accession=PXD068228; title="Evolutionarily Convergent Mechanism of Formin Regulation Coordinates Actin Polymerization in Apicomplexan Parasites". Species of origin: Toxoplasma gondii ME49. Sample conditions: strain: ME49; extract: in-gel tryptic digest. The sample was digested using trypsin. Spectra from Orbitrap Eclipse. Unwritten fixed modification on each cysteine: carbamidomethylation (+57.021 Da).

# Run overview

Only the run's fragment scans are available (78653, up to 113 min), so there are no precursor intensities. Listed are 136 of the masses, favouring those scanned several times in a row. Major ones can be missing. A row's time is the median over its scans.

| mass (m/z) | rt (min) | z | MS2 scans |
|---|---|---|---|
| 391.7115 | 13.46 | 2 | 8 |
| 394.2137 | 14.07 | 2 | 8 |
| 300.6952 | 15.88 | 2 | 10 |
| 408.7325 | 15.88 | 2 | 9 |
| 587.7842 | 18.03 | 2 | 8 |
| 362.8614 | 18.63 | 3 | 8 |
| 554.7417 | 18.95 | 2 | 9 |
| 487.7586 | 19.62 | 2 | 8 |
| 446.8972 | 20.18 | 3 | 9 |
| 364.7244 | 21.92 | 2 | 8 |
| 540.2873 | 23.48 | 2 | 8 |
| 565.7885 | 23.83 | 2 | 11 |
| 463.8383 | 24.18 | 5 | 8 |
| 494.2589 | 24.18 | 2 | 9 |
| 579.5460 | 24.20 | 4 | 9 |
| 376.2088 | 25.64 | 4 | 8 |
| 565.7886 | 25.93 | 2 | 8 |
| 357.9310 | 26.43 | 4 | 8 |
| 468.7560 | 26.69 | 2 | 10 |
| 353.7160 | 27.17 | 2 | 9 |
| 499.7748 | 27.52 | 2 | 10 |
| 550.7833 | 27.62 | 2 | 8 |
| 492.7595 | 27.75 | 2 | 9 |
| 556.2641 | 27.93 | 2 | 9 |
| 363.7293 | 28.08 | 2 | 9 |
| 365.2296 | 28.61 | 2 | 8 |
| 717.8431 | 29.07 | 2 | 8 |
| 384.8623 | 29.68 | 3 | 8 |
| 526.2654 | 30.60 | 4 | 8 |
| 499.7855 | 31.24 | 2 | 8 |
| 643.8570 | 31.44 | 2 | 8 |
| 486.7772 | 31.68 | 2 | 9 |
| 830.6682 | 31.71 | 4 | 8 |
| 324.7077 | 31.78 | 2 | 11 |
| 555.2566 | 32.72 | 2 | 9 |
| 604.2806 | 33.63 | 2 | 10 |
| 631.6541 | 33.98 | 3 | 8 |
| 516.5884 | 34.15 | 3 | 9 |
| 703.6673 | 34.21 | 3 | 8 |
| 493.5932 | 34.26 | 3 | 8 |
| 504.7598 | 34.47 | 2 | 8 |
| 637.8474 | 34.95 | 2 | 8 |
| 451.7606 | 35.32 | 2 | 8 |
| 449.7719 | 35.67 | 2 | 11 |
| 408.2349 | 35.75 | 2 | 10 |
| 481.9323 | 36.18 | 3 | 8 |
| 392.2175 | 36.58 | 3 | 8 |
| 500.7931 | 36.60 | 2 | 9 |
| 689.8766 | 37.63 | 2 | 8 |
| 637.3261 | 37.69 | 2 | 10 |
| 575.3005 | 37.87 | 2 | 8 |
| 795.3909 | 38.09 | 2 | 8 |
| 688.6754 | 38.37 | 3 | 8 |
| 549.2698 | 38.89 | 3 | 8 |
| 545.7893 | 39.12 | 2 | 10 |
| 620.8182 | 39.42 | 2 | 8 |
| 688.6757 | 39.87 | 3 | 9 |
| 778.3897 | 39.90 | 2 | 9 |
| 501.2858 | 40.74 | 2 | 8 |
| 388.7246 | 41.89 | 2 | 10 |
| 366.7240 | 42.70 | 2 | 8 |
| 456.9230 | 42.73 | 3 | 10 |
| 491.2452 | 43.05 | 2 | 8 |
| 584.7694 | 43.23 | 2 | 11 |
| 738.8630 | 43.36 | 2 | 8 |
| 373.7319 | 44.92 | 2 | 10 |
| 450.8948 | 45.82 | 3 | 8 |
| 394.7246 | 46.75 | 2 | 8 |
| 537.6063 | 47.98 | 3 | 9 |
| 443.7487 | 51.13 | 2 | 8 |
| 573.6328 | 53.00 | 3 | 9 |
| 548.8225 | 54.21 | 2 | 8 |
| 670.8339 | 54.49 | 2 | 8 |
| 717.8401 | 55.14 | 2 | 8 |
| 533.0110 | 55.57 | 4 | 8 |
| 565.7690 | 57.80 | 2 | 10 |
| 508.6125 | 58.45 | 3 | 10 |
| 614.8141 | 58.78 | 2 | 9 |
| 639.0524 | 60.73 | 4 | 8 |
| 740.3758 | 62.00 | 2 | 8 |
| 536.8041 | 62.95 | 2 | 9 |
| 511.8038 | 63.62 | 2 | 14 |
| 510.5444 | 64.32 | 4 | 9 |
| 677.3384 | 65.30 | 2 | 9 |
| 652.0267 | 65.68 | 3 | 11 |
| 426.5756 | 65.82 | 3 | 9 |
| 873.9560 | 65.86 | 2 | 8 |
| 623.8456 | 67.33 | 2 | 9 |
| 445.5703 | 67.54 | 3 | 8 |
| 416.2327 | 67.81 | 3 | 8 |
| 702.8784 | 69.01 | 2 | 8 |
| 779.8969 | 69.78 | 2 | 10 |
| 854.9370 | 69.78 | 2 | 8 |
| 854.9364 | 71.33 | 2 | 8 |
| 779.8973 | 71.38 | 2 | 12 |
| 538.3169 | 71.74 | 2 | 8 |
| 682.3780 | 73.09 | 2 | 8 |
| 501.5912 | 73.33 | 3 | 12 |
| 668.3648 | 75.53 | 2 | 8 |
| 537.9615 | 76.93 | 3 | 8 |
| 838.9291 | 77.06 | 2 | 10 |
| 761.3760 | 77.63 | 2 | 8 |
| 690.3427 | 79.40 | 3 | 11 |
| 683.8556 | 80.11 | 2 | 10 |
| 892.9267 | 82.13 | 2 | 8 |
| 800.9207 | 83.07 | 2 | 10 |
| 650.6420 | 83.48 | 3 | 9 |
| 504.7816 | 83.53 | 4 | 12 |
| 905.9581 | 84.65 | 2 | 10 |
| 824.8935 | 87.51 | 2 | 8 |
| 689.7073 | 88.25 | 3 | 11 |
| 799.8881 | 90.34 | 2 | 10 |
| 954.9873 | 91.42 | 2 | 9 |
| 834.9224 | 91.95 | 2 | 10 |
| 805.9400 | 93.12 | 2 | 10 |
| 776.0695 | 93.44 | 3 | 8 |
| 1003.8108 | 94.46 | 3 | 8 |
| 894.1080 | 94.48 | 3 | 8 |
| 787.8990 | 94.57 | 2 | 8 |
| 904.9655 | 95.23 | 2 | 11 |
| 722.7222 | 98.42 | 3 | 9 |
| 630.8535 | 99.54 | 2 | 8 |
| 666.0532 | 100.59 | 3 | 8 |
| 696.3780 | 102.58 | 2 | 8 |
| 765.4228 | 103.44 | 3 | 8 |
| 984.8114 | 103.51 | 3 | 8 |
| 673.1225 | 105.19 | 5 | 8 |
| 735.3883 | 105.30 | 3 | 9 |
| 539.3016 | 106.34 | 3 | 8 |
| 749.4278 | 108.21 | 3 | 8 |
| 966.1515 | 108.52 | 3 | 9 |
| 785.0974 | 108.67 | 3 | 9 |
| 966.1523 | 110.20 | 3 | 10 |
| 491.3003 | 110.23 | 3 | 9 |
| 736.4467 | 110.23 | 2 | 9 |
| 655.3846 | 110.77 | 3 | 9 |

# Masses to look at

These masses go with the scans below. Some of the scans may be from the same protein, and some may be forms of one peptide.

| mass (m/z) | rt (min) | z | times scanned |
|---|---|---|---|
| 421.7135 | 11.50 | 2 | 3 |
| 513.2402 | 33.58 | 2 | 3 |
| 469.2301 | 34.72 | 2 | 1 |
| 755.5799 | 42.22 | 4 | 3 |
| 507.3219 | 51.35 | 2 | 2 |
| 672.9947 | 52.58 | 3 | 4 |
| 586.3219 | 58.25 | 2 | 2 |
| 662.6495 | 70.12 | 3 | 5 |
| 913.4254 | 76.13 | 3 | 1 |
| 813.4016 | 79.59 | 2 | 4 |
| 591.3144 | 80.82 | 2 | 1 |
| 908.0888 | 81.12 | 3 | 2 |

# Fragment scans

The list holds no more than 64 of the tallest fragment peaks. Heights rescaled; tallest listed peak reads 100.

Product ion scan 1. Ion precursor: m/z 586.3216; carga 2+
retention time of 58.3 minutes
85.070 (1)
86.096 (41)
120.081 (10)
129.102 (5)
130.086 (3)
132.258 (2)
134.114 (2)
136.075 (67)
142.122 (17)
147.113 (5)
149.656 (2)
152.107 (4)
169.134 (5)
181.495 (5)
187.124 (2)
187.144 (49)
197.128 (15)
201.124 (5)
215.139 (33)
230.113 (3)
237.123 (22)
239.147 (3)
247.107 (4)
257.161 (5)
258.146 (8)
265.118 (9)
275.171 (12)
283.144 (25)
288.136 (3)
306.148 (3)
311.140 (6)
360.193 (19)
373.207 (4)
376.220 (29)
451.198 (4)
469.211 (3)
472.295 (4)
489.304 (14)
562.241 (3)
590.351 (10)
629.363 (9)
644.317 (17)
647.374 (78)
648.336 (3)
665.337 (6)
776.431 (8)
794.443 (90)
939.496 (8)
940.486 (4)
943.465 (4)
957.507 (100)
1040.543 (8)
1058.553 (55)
Match: ITYFGTLTQK
Estimated confidence: 99%
Next best: none close
Source protein: SAG-related sequence SRS57 (SRS57, A0A125YY85)
Identified fragments: 147.113 [y1]; 275.171 [y2]; 376.220 [y3]; 489.304 [y4]; 590.351 [y5]; 647.374 [y6]; 794.443 [y7]; 957.507 [y8]; 1058.553 [y9]; 215.139 [b2]; 129.102 [y1-H2O]; 130.086 [y1-NH3]; 257.161 [y2-H2O]; 258.146 [y2-NH3]; 629.363 [y6-H2O]; 776.431 [y7-H2O]; 939.496 [y8-H2O]; 940.486 [y8-NH3]; 1040.543 [y9-H2O]; 197.128 [b2-H2O]; 360.193 [b3-H2O]; 665.337 [b6-H2O]; 187.144 [a2]; 230.113 [int(TQ)]; 237.123 [int(TY-CO)]; 247.107 [int(TY-H2O)]; 265.118 [int(TY)]; 283.144 [int(YF-CO)]; 288.136 [int(FGT-H2O)]; 306.148 [int(FGT)]; 311.140 [int(YF)]; 373.207 [int(GTLT)]; 469.211 [int(TYFG)]; 86.096 [imm L/I]; 120.081 [imm F]; 136.075 [imm Y]

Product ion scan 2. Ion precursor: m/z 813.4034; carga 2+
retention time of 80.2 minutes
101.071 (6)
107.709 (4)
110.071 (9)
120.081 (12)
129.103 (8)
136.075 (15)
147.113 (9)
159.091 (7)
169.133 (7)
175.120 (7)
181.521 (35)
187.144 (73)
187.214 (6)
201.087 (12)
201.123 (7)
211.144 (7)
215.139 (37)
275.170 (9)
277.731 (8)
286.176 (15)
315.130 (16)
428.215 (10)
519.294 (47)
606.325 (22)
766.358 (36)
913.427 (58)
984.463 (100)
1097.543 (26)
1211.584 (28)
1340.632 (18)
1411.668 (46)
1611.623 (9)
Match: TIAENIAFCSPFQK
Estimated confidence: 99%
Next best: none close
Source protein: Microneme protein, putative (TGME49_208730, S8GKM2)
Identified fragments: 147.113 [y1]; 275.170 [y2]; 519.294 [y4]; 606.325 [y5]; 766.358 [y6]; 913.427 [y7]; 984.463 [y8]; 1097.543 [y9]; 1211.584 [y10]; 1340.632 [y11]; 1411.668 [y12]; 215.139 [b2]; 286.176 [b3]; 129.103 [y1-H2O]; 187.144 [a2]; 201.087 [int(AE)]; 315.130 [int(AEN)]; 428.215 [int(IAEN)]; 101.071 [imm Q]; 120.081 [imm F]

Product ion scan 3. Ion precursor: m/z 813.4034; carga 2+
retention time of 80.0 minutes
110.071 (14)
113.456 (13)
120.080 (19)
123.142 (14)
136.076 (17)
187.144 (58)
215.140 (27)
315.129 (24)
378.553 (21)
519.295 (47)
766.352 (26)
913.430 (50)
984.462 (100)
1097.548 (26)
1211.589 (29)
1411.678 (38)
The same precursor as scan 2 and at about the same time. The peaks in common include that scan's b2, y4, y6, y7, y8, y9, y10 and y12.
Match: TIAENIAFCSPFQK
Estimated confidence: 99%
Next best: none close
Source protein: Microneme protein, putative (TGME49_208730, S8GKM2)
Identified fragments: 519.295 [y4]; 766.352 [y6]; 913.430 [y7]; 984.462 [y8]; 1097.548 [y9]; 1211.589 [y10]; 1411.678 [y12]; 215.140 [b2]; 187.144 [a2]; 315.129 [int(AEN)]; 120.080 [imm F]

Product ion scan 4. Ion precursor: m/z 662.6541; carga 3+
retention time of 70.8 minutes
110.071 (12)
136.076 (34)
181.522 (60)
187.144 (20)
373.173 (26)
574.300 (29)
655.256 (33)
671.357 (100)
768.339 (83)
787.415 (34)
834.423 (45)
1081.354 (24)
Match: HDEICIPSTVYPPACVK
Estimated confidence: 90%
Next best: none close
Source protein: Microneme protein, putative (TGME49_208730, S8GKM2)
Identified fragments: 574.300 [y5]; 671.357 [y6]; 834.423 [y7]; 655.256 [b5]; 768.339 [b6]; 110.071 [imm H]; 136.076 [imm Y]

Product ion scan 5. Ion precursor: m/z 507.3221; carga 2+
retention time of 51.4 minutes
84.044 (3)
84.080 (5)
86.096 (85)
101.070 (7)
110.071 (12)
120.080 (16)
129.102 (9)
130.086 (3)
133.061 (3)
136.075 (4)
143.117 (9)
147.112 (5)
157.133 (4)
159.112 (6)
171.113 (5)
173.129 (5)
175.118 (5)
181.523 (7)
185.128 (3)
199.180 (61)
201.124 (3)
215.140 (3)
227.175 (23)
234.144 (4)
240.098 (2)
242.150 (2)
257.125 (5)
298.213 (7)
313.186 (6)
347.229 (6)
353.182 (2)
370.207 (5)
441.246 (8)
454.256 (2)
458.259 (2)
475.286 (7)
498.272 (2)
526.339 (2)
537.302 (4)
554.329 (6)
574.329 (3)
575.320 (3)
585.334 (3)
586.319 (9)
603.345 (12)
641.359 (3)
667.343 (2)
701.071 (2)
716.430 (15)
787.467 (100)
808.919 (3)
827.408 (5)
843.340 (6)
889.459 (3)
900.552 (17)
Match: IIAIQQLSK
Estimated confidence: 99%
Next best: none close
Source protein: Microneme protein, putative (TGME49_208730, S8GKM2)
Identified fragments: 147.112 [y1]; 234.144 [y2]; 347.229 [y3]; 475.286 [y4]; 603.345 [y5]; 716.430 [y6]; 787.467 [y7]; 900.552 [y8]; 227.175 [b2]; 298.213 [b3]; 129.102 [y1-H2O]; 130.086 [y1-NH3]; 458.259 [y4-NH3]; 585.334 [y5-H2O]; 586.319 [y5-NH3]; 199.180 [a2]; 157.133 [int(IA-CO)]; 173.129 [int(LS-CO)]; 185.128 [int(IA)]; 201.124 [int(LS)]; 242.150 [int(IQ)]; 257.125 [int(QQ)]; 313.186 [int(AIQ)]; 370.207 [int(IQQ)]; 441.246 [int(AIQQ)]; 84.044 [imm Q-NH3]; 84.080 [imm K-NH3]; 86.096 [imm L/I]; 101.070 [imm Q]

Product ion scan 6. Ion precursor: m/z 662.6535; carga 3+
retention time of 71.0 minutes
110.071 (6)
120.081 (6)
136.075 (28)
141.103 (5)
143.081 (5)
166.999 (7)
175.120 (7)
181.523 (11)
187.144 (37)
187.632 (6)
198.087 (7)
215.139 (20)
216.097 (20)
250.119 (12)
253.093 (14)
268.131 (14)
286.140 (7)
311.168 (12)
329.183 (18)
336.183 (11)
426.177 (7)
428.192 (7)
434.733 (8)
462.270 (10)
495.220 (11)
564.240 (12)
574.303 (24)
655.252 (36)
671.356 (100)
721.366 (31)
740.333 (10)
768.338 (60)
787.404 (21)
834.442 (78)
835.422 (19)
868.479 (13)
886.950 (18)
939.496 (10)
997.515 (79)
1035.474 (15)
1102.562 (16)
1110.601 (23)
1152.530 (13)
Same precursor as scan 4 and at about the same time. Shared peaks include scan 4's b5, b6, y5 and y6.
Match: HDEICIPSTVYPPACVK
Estimated confidence: 90%
Next best: none close
Source protein: Microneme protein, putative (TGME49_208730, S8GKM2)
Identified fragments: 574.303 [y5]; 671.356 [y6]; 336.183 [y6++]; 253.093 [b2]; 495.220 [b4]; 655.252 [b5]; 768.338 [b6]; 1152.530 [b10]; 268.131 [int(PST-H2O)]; 286.140 [int(PST)]; 110.071 [imm H]; 136.075 [imm Y]

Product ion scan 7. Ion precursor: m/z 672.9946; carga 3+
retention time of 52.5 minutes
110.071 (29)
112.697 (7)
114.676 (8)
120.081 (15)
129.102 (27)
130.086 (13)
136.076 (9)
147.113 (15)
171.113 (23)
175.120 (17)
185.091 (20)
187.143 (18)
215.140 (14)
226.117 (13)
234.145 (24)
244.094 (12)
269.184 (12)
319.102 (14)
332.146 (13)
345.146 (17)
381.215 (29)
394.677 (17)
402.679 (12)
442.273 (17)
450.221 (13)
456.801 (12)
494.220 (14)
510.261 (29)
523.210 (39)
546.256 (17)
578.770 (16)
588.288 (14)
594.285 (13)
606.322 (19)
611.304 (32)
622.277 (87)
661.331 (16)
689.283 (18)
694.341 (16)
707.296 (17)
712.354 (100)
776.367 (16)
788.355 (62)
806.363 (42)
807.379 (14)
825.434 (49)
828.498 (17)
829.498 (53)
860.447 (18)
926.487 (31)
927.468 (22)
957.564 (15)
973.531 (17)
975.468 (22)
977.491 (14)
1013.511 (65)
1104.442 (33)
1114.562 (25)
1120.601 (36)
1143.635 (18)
Match: VPCHGAPSPTSTLTTEFSK
Estimated confidence: 99%
Next best: none close
Source protein: Microneme protein, putative (TGME49_208730, S8GKM2)
Identified fragments: 147.113 [y1]; 234.145 [y2]; 381.215 [y3]; 510.261 [y4]; 611.304 [y5]; 712.354 [y6]; 825.434 [y7]; 926.487 [y8]; 1013.511 [y9]; 1114.562 [y10]; 606.322 [y11++]; 494.220 [b4]; 622.277 [b6]; 806.363 [b8]; 546.256 [b11++]; 129.102 [y1-H2O]; 130.086 [y1-NH3]; 594.285 [y5-NH3]; 694.341 [y6-H2O]; 788.355 [b8-H2O]; 394.677 [b8-H2O++]; 185.091 [int(PS)]; 187.143 [int(TL-CO)]; 215.140 [int(TL)]; 332.146 [int(TTE)]; 523.210 [int(PCHGA)]; 110.071 [imm H]; 120.081 [imm F]

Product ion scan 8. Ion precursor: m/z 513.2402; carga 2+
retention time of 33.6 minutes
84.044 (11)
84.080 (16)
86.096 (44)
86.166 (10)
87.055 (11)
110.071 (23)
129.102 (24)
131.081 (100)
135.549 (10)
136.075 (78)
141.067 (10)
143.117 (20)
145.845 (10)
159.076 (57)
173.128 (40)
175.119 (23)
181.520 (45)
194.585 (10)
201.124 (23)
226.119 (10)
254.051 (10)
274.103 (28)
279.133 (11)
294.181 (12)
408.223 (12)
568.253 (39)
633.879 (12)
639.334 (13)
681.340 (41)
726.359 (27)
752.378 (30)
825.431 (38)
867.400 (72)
Match: SADALCNFK
Estimated confidence: 99%
Next best: none close
Source protein: Microneme protein, putative (TGME49_208730, S8GKM2)
Identified fragments: 294.181 [y2]; 408.223 [y3]; 568.253 [y4]; 681.340 [y5]; 752.378 [y6]; 867.400 [y7]; 159.076 [b2]; 274.103 [b3]; 129.102 [y1-H2O]; 141.067 [b2-H2O]; 131.081 [a2]; 84.080 [imm K-NH3]; 86.096 [imm L/I]; 87.055 [imm N]

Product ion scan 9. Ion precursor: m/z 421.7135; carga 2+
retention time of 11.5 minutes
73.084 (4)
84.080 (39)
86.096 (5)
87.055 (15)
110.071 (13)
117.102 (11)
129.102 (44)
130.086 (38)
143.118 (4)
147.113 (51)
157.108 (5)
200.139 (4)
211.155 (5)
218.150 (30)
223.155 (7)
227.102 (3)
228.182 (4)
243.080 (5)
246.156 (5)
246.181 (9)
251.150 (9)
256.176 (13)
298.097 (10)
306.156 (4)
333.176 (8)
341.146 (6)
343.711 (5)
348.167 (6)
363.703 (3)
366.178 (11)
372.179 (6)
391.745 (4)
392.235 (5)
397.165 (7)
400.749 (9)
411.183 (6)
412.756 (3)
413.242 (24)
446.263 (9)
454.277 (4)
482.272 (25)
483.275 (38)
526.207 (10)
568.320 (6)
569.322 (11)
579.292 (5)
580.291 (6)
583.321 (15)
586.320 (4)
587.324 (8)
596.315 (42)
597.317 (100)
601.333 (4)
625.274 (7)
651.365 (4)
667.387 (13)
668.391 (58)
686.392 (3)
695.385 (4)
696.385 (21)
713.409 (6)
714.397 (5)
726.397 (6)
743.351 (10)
Match: VCHIDAK
Estimated confidence: 99%
Next best: none close
Source protein: SAG-related sequence SRS57 (SRS57, A0A125YY85)
Identified fragments: 147.113 [y1]; 218.150 [y2]; 333.176 [y3]; 446.263 [y4]; 583.321 [y5]; 743.351 [y6]; 372.179 [y6++]; 397.165 [b3]; 625.274 [b5]; 129.102 [y1-H2O]; 130.086 [y1-NH3]; 200.139 [y2-H2O]; 366.178 [int(HID)]; 411.183 [int(CHI)]; 526.207 [int(CHID)]; 84.080 [imm K-NH3]; 86.096 [imm L/I]; 110.071 [imm H]
Further peaks fit a co-eluting peptide: RVPENVK, 2+, precursor 421.25. Ions: 246.181 [y2]; 256.176 [b2]; 482.272 [b4]; 586.320 [y5]; 596.315 [b5]; 695.385 [b6]

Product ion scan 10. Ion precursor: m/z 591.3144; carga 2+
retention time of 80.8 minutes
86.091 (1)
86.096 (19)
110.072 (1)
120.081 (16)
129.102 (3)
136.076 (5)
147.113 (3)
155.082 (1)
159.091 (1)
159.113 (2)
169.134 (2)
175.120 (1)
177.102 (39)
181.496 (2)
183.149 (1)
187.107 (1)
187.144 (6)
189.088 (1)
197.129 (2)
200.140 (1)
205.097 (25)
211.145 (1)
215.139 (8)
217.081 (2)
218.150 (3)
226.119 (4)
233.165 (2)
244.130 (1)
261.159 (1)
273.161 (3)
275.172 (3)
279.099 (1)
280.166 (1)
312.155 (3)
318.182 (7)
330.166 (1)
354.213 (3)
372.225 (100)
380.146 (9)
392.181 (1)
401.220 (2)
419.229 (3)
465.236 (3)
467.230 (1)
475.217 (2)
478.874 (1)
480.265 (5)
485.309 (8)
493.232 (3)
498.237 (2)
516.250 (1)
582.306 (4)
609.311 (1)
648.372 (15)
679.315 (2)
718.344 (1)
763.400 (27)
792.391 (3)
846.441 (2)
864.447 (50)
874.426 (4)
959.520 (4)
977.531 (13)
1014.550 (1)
Match: GFLTDYIPGAK
Estimated confidence: 99%
Next best: none close
Source protein: SAG-related sequence SRS57 (SRS57, A0A125YY85)
Identified fragments: 147.113 [y1]; 218.150 [y2]; 275.172 [y3]; 372.225 [y4]; 485.309 [y5]; 648.372 [y6]; 763.400 [y7]; 864.447 [y8]; 977.531 [y9]; 205.097 [b2]; 318.182 [b3]; 419.229 [b4]; 129.102 [y1-H2O]; 200.140 [y2-H2O]; 354.213 [y4-H2O]; 846.441 [y8-H2O]; 959.520 [y9-H2O]; 480.265 [y9-H2O++]; 401.220 [b4-H2O]; 516.250 [b5-H2O]; 679.315 [b6-H2O]; 792.391 [b7-H2O]; 177.102 [a2]; 582.306 [precursor-H2O++]; 155.082 [int(PG)]; 183.149 [int(IP-CO)]; 187.144 [int(LT-CO)]; 189.088 [int(TD-CO)]; 197.129 [int(LT-H2O)]; 211.145 [int(IP)]; 215.139 [int(LT)]; 217.081 [int(TD)]; 226.119 [int(PGA)]; 233.165 [int(FL-CO)]; 261.159 [int(FL)]; 279.099 [int(DY)]; 312.155 [int(LTD-H2O)]; 330.166 [int(LTD)]; 380.146 [int(TDY)]; 392.181 [int(DYI)]; 493.232 [int(LTDY)]; 86.096 [imm L/I]; 120.081 [imm F]; 136.076 [imm Y]

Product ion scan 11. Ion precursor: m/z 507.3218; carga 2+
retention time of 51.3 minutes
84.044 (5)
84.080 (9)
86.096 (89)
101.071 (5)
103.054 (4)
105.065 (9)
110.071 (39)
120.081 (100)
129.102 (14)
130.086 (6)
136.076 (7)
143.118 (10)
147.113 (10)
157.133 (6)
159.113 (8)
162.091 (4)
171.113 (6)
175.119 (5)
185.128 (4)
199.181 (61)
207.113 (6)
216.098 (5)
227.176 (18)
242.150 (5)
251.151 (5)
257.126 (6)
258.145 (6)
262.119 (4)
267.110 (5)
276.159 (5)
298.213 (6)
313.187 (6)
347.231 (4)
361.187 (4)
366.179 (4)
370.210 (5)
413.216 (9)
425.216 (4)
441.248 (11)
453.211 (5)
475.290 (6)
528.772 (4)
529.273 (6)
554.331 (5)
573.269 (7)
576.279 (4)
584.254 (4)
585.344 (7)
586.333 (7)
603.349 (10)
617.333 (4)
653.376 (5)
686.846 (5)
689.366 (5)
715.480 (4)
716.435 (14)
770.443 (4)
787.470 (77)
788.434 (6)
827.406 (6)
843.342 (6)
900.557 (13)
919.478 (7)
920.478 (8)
Same precursor as scan 5 and at about the same time. Recurring here: that scan's b3, y1, y3, y4, y5, y6, y7 and y8.
Match: IIAIQQLSK
Estimated confidence: 99%
Next best: none close
Source protein: Microneme protein, putative (TGME49_208730, S8GKM2)
Identified fragments: 147.113 [y1]; 347.231 [y3]; 475.290 [y4]; 603.349 [y5]; 716.435 [y6]; 787.470 [y7]; 900.557 [y8]; 227.176 [b2]; 298.213 [b3]; 129.102 [y1-H2O]; 130.086 [y1-NH3]; 585.344 [y5-H2O]; 770.443 [y7-NH3]; 199.181 [a2]; 157.133 [int(IA-CO)]; 185.128 [int(IA)]; 242.150 [int(IQ)]; 257.126 [int(QQ)]; 313.187 [int(AIQ)]; 370.210 [int(IQQ)]; 441.248 [int(AIQQ)]; 84.044 [imm Q-NH3]; 84.080 [imm K-NH3]; 86.096 [imm L/I]; 101.071 [imm Q]
Further peaks fit a co-eluting peptide: FSDLHMVLYHEK, 3+, precursor 506.92. Ions: 276.159 [y2]; 413.216 [y3]; 576.279 [y4]; 689.366 [y5]; 788.434 [y6]; 919.478 [y7]

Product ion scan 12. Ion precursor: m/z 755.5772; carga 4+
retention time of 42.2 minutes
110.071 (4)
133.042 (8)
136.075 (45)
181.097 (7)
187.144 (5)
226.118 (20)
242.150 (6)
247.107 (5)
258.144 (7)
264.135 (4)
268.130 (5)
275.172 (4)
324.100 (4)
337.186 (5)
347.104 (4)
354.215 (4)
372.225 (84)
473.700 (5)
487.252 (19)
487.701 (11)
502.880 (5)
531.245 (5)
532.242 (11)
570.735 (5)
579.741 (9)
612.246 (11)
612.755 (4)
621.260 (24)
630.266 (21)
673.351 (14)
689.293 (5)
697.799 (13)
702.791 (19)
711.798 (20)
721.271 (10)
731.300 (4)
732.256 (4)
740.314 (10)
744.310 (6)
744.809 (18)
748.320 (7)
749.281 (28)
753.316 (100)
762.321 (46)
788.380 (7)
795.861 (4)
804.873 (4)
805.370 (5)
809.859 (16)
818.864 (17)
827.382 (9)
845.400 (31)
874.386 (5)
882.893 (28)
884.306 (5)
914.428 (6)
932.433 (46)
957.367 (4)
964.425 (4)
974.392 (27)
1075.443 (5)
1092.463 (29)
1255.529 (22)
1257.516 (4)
Match: CGEQHHPQPSTYTLQYCSGDSVDPQK
Estimated confidence: 99%
Next best: none close
Source protein: SAG-related sequence SRS57 (SRS57, A0A125YY85)
Identified fragments: 275.172 [y2]; 372.225 [y3]; 487.252 [y4]; 673.351 [y6]; 788.380 [y7]; 845.400 [y8]; 932.433 [y9]; 1092.463 [y10]; 1255.529 [y11]; 347.104 [b3]; 749.281 [b6]; 974.392 [b8]; 487.701 [b8++]; 579.741 [b10++]; 630.266 [b11++]; 711.798 [b12++]; 762.321 [b13++]; 818.864 [b14++]; 882.893 [b15++]; 964.425 [b16++]; 258.144 [y2-NH3]; 354.215 [y3-H2O]; 914.428 [y9-H2O]; 1075.443 [y10-NH3]; 732.256 [b6-NH3]; 957.367 [b8-NH3]; 570.735 [b10-H2O++]; 621.260 [b11-H2O++]; 702.791 [b12-H2O++]; 753.316 [b13-H2O++]; 809.859 [b14-H2O++]; 874.386 [b15-NH3++]; 133.042 [a1]; 226.118 [int(PQ)]; 242.150 [int(LQ)]; 324.100 [int(YC)]; 110.071 [imm H]; 136.075 [imm Y]

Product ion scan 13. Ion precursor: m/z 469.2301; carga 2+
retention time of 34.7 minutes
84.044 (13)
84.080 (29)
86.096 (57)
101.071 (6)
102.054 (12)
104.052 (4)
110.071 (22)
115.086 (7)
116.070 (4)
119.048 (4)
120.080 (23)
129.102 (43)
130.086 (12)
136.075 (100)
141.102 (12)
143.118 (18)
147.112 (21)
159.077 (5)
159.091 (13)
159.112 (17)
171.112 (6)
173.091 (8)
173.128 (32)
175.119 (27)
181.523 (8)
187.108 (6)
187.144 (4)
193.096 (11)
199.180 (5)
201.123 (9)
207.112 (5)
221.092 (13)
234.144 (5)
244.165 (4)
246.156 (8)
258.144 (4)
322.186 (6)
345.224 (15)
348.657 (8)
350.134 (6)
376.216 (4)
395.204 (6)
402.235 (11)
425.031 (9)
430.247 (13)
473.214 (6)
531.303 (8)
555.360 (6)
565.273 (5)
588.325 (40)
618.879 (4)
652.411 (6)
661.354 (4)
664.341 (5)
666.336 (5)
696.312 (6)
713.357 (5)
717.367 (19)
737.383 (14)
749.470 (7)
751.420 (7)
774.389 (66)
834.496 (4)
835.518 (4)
Match: YGEGWVAR
Estimated confidence: 99%
Next best: none close
Source protein: Microneme protein, putative (TGME49_208730, S8GKM2)
Identified fragments: 175.119 [y1]; 246.156 [y2]; 345.224 [y3]; 531.303 [y4]; 588.325 [y5]; 717.367 [y6]; 774.389 [y7]; 221.092 [b2]; 350.134 [b3]; 193.096 [a2]; 84.044 [imm E-H2O]; 102.054 [imm E]; 136.075 [imm Y]; 159.091 [imm W]

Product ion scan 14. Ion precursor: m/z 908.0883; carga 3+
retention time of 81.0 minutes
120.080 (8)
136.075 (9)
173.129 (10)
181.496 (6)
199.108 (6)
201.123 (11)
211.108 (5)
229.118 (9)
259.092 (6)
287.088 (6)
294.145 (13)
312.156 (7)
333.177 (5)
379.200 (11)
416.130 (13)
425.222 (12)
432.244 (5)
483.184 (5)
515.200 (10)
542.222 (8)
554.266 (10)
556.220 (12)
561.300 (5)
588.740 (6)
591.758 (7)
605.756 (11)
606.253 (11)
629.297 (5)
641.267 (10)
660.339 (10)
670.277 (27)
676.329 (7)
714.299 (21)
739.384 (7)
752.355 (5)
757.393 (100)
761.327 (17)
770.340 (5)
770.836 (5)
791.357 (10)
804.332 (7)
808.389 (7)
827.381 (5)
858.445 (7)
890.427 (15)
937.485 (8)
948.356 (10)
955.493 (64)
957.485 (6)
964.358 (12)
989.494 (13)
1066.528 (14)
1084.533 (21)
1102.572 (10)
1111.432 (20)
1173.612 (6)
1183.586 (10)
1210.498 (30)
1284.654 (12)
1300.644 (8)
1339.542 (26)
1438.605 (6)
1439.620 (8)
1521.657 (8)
Match: YPNHEYCFVEVTVEPTPPMVEGK
Estimated confidence: 99%
Next best: none close
Source protein: SAG-related sequence SRS57 (SRS57, A0A125YY85)
Identified fragments: 333.177 [y3]; 432.244 [y4]; 660.339 [y6]; 757.393 [y7]; 379.200 [y7++]; 858.445 [y8]; 955.493 [y9]; 1084.533 [y10]; 1284.654 [y12]; 641.267 [b5]; 804.332 [b6]; 964.358 [b7]; 1111.432 [b8]; 556.220 [b8++]; 1210.498 [b9]; 605.756 [b9++]; 1339.542 [b10]; 670.277 [b10++]; 1438.605 [b11]; 770.340 [b12++]; 739.384 [y7-H2O]; 937.485 [y9-H2O]; 1066.528 [y10-H2O]; 1521.657 [b12-H2O]; 761.327 [b12-H2O++]; 173.129 [int(VT-CO)]; 199.108 [int(PT)]; 201.123 [int(VT)]; 211.108 [int(VE-H2O)]; 229.118 [int(VE)]; 425.222 [int(PPMV)]; 554.266 [int(PPMVE)]; 120.080 [imm F]; 136.075 [imm Y]; 606.253 [b9++ M+1]; 770.836 [b12++ M+1]; 1439.620 [b11 M+1]

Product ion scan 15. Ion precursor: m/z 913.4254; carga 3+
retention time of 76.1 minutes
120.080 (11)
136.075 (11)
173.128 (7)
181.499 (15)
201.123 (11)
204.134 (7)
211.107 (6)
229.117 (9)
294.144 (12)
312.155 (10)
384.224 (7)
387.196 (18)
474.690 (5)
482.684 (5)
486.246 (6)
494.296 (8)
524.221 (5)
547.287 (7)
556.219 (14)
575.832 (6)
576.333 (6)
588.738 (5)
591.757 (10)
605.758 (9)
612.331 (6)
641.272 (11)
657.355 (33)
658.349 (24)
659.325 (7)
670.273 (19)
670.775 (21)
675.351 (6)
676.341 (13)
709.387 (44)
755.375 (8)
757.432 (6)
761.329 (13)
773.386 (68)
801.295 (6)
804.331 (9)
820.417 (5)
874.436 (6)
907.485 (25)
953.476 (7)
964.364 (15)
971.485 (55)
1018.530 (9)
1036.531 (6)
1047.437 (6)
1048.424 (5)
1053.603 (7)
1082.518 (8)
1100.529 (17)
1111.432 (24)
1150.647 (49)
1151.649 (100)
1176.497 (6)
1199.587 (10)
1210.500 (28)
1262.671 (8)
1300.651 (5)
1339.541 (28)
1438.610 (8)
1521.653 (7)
Compared with scan 14, this peptide measures about 16.01 Da heavier. The peaks in common include that scan's b7, b8, b8++, b9, b9++, b10, b10++ and b11. Moved by the same mass, divided by the ion's charge: that scan's y6 to 676.341, y7++ to 387.196, y8 to 874.436, y9 to 971.485, y10 to 1100.529.
Match: YPNHEYCFVEVTVEPTPPM[+15.9949]VEGK
Estimated confidence: 99%
Next best: none close
Source protein: SAG-related sequence SRS57 (SRS57, A0A125YY85)
Identified fragments: 204.134 [y2]; 676.341 [y6]; 773.386 [y7]; 387.196 [y7++]; 874.436 [y8]; 971.485 [y9]; 486.246 [y9++]; 1100.529 [y10]; 1199.587 [y11]; 1300.651 [y12]; 641.272 [b5]; 804.331 [b6]; 964.364 [b7]; 482.684 [b7++]; 1111.432 [b8]; 556.219 [b8++]; 1210.500 [b9]; 605.758 [b9++]; 1339.541 [b10]; 670.273 [b10++]; 1438.610 [b11]; 612.331 [y6-CH4SO]; 709.387 [y7-CH4SO]; 755.375 [y7-H2O]; 907.485 [y9-CH4SO]; 953.476 [y9-H2O]; 1036.531 [y10-CH4SO]; 1082.518 [y10-H2O]; 1521.653 [b12-H2O]; 761.329 [b12-H2O++]; 173.128 [int(VT-CO)]; 201.123 [int(VT)]; 211.107 [int(VE-H2O)]; 229.117 [int(VE)]; 801.295 [int(PNHEYC)]; 120.080 [imm F]; 136.075 [imm Y]; 670.775 [b10++ M+1]

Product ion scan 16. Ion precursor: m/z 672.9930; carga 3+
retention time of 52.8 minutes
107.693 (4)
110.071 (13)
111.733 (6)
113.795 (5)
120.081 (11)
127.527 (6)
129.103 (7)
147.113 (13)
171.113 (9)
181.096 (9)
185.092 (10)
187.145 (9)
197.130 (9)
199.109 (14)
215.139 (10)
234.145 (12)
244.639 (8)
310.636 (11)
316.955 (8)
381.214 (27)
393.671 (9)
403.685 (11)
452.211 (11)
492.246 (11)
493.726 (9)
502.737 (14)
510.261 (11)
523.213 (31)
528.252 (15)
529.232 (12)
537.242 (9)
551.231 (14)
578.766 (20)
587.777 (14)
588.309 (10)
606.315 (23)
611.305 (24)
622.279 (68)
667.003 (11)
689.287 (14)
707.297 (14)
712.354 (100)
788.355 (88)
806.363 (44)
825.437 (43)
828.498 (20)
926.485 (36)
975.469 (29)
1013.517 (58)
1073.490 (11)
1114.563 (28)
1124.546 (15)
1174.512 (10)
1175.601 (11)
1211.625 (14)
The same precursor as scan 7 and at about the same time. The peaks in common include that scan's y4, y5, y6, y7, y8, y9, y10 and y11++.
Match: VPCHGAPSPTSTLTTEFSK
Estimated confidence: 99%
Next best: none close
Source protein: Microneme protein, putative (TGME49_208730, S8GKM2)
Identified fragments: 147.113 [y1]; 234.145 [y2]; 381.214 [y3]; 510.261 [y4]; 611.305 [y5]; 712.354 [y6]; 825.437 [y7]; 926.485 [y8]; 1013.517 [y9]; 1114.563 [y10]; 1211.625 [y11]; 606.315 [y11++]; 197.130 [b2]; 622.279 [b6]; 806.363 [b8]; 403.685 [b8++]; 452.211 [b9++]; 502.737 [b10++]; 129.103 [y1-H2O]; 492.246 [y4-H2O]; 788.355 [b8-H2O]; 493.726 [b10-H2O++]; 1073.490 [b11-H2O]; 537.242 [b11-H2O++]; 171.113 [int(PT-CO)]; 181.096 [int(PT-H2O)]; 185.092 [int(PS)]; 187.145 [int(TL-CO)]; 199.109 [int(PT)]; 215.139 [int(TL)]; 523.213 [int(PCHGA)]; 110.071 [imm H]; 120.081 [imm F]

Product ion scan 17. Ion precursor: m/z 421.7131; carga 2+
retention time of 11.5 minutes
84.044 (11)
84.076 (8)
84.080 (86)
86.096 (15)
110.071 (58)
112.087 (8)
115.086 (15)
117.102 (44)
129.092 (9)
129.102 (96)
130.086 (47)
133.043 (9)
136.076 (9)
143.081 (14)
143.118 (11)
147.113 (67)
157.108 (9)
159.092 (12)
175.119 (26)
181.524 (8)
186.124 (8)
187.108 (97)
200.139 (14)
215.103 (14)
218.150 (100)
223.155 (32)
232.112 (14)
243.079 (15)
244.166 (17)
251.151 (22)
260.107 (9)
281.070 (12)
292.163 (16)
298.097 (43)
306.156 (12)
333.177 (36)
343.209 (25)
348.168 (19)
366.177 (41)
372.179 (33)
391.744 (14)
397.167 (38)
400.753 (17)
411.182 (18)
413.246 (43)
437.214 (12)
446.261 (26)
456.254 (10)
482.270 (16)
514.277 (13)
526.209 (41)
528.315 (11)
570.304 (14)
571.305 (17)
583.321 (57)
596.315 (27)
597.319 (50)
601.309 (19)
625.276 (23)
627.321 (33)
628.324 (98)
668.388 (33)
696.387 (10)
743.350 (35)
Same precursor as scan 9 and at about the same time. Shared peaks include that scan's b5, y1, y2, y3, y4, y5, y6 and y6++.
Match: VCHIDAK
Estimated confidence: 99%
Next best: none close
Source protein: SAG-related sequence SRS57 (SRS57, A0A125YY85)
Identified fragments: 147.113 [y1]; 218.150 [y2]; 333.177 [y3]; 446.261 [y4]; 583.321 [y5]; 292.163 [y5++]; 743.350 [y6]; 372.179 [y6++]; 260.107 [b2]; 397.167 [b3]; 625.276 [b5]; 129.102 [y1-H2O]; 130.086 [y1-NH3]; 200.139 [y2-H2O]; 232.112 [a2]; 366.177 [int(HID)]; 411.182 [int(CHI)]; 437.214 [int(HIDA)]; 526.209 [int(CHID)]; 84.080 [imm K-NH3]; 86.096 [imm L/I]; 110.071 [imm H]; 133.043 [imm C(cam)]

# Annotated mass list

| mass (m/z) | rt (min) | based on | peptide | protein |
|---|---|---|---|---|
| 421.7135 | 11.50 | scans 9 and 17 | VCHIDAK | SRS57 |
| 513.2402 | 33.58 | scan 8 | SADALCNFK | Microneme protein, putative (S8GKM2) |
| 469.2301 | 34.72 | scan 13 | YGEGWVAR | Microneme protein, putative (S8GKM2) |
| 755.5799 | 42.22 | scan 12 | CGEQHHPQPSTYTLQYCSGDSVDPQK | SRS57 |
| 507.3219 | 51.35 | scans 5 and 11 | IIAIQQLSK | Microneme protein, putative (S8GKM2) |
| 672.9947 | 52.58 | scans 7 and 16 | VPCHGAPSPTSTLTTEFSK | Microneme protein, putative (S8GKM2) |
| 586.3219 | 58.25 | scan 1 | ITYFGTLTQK | SRS57 |
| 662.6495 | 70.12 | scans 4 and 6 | HDEICIPSTVYPPACVK | Microneme protein, putative (S8GKM2) |
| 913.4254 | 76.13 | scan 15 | YPNHEYCFVEVTVEPTPPM[+15.9949]VEGK | SRS57 |
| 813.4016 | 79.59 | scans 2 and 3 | TIAENIAFCSPFQK | Microneme protein, putative (S8GKM2) |
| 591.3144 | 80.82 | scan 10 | GFLTDYIPGAK | SRS57 |
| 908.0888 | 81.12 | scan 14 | YPNHEYCFVEVTVEPTPPMVEGK | SRS57 |

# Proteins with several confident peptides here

- Scans 1, 9, 10, 12, 14, 15 and 17: 5 peptides of SAG-related sequence SRS57 (SRS57, A0A125YY85). These scans cover residues 55-64, 119-125, 135-145, 186-208 and 237-262 of its 385 residues.
- Scans 2, 3, 4, 5, 6, 7, 8, 11, 13 and 16: 6 peptides of Microneme protein, putative (TGME49_208730, S8GKM2). These scans cover residues 647-655, 730-746, 750-758, 827-845, 848-861 and 871-878 of its 999 residues.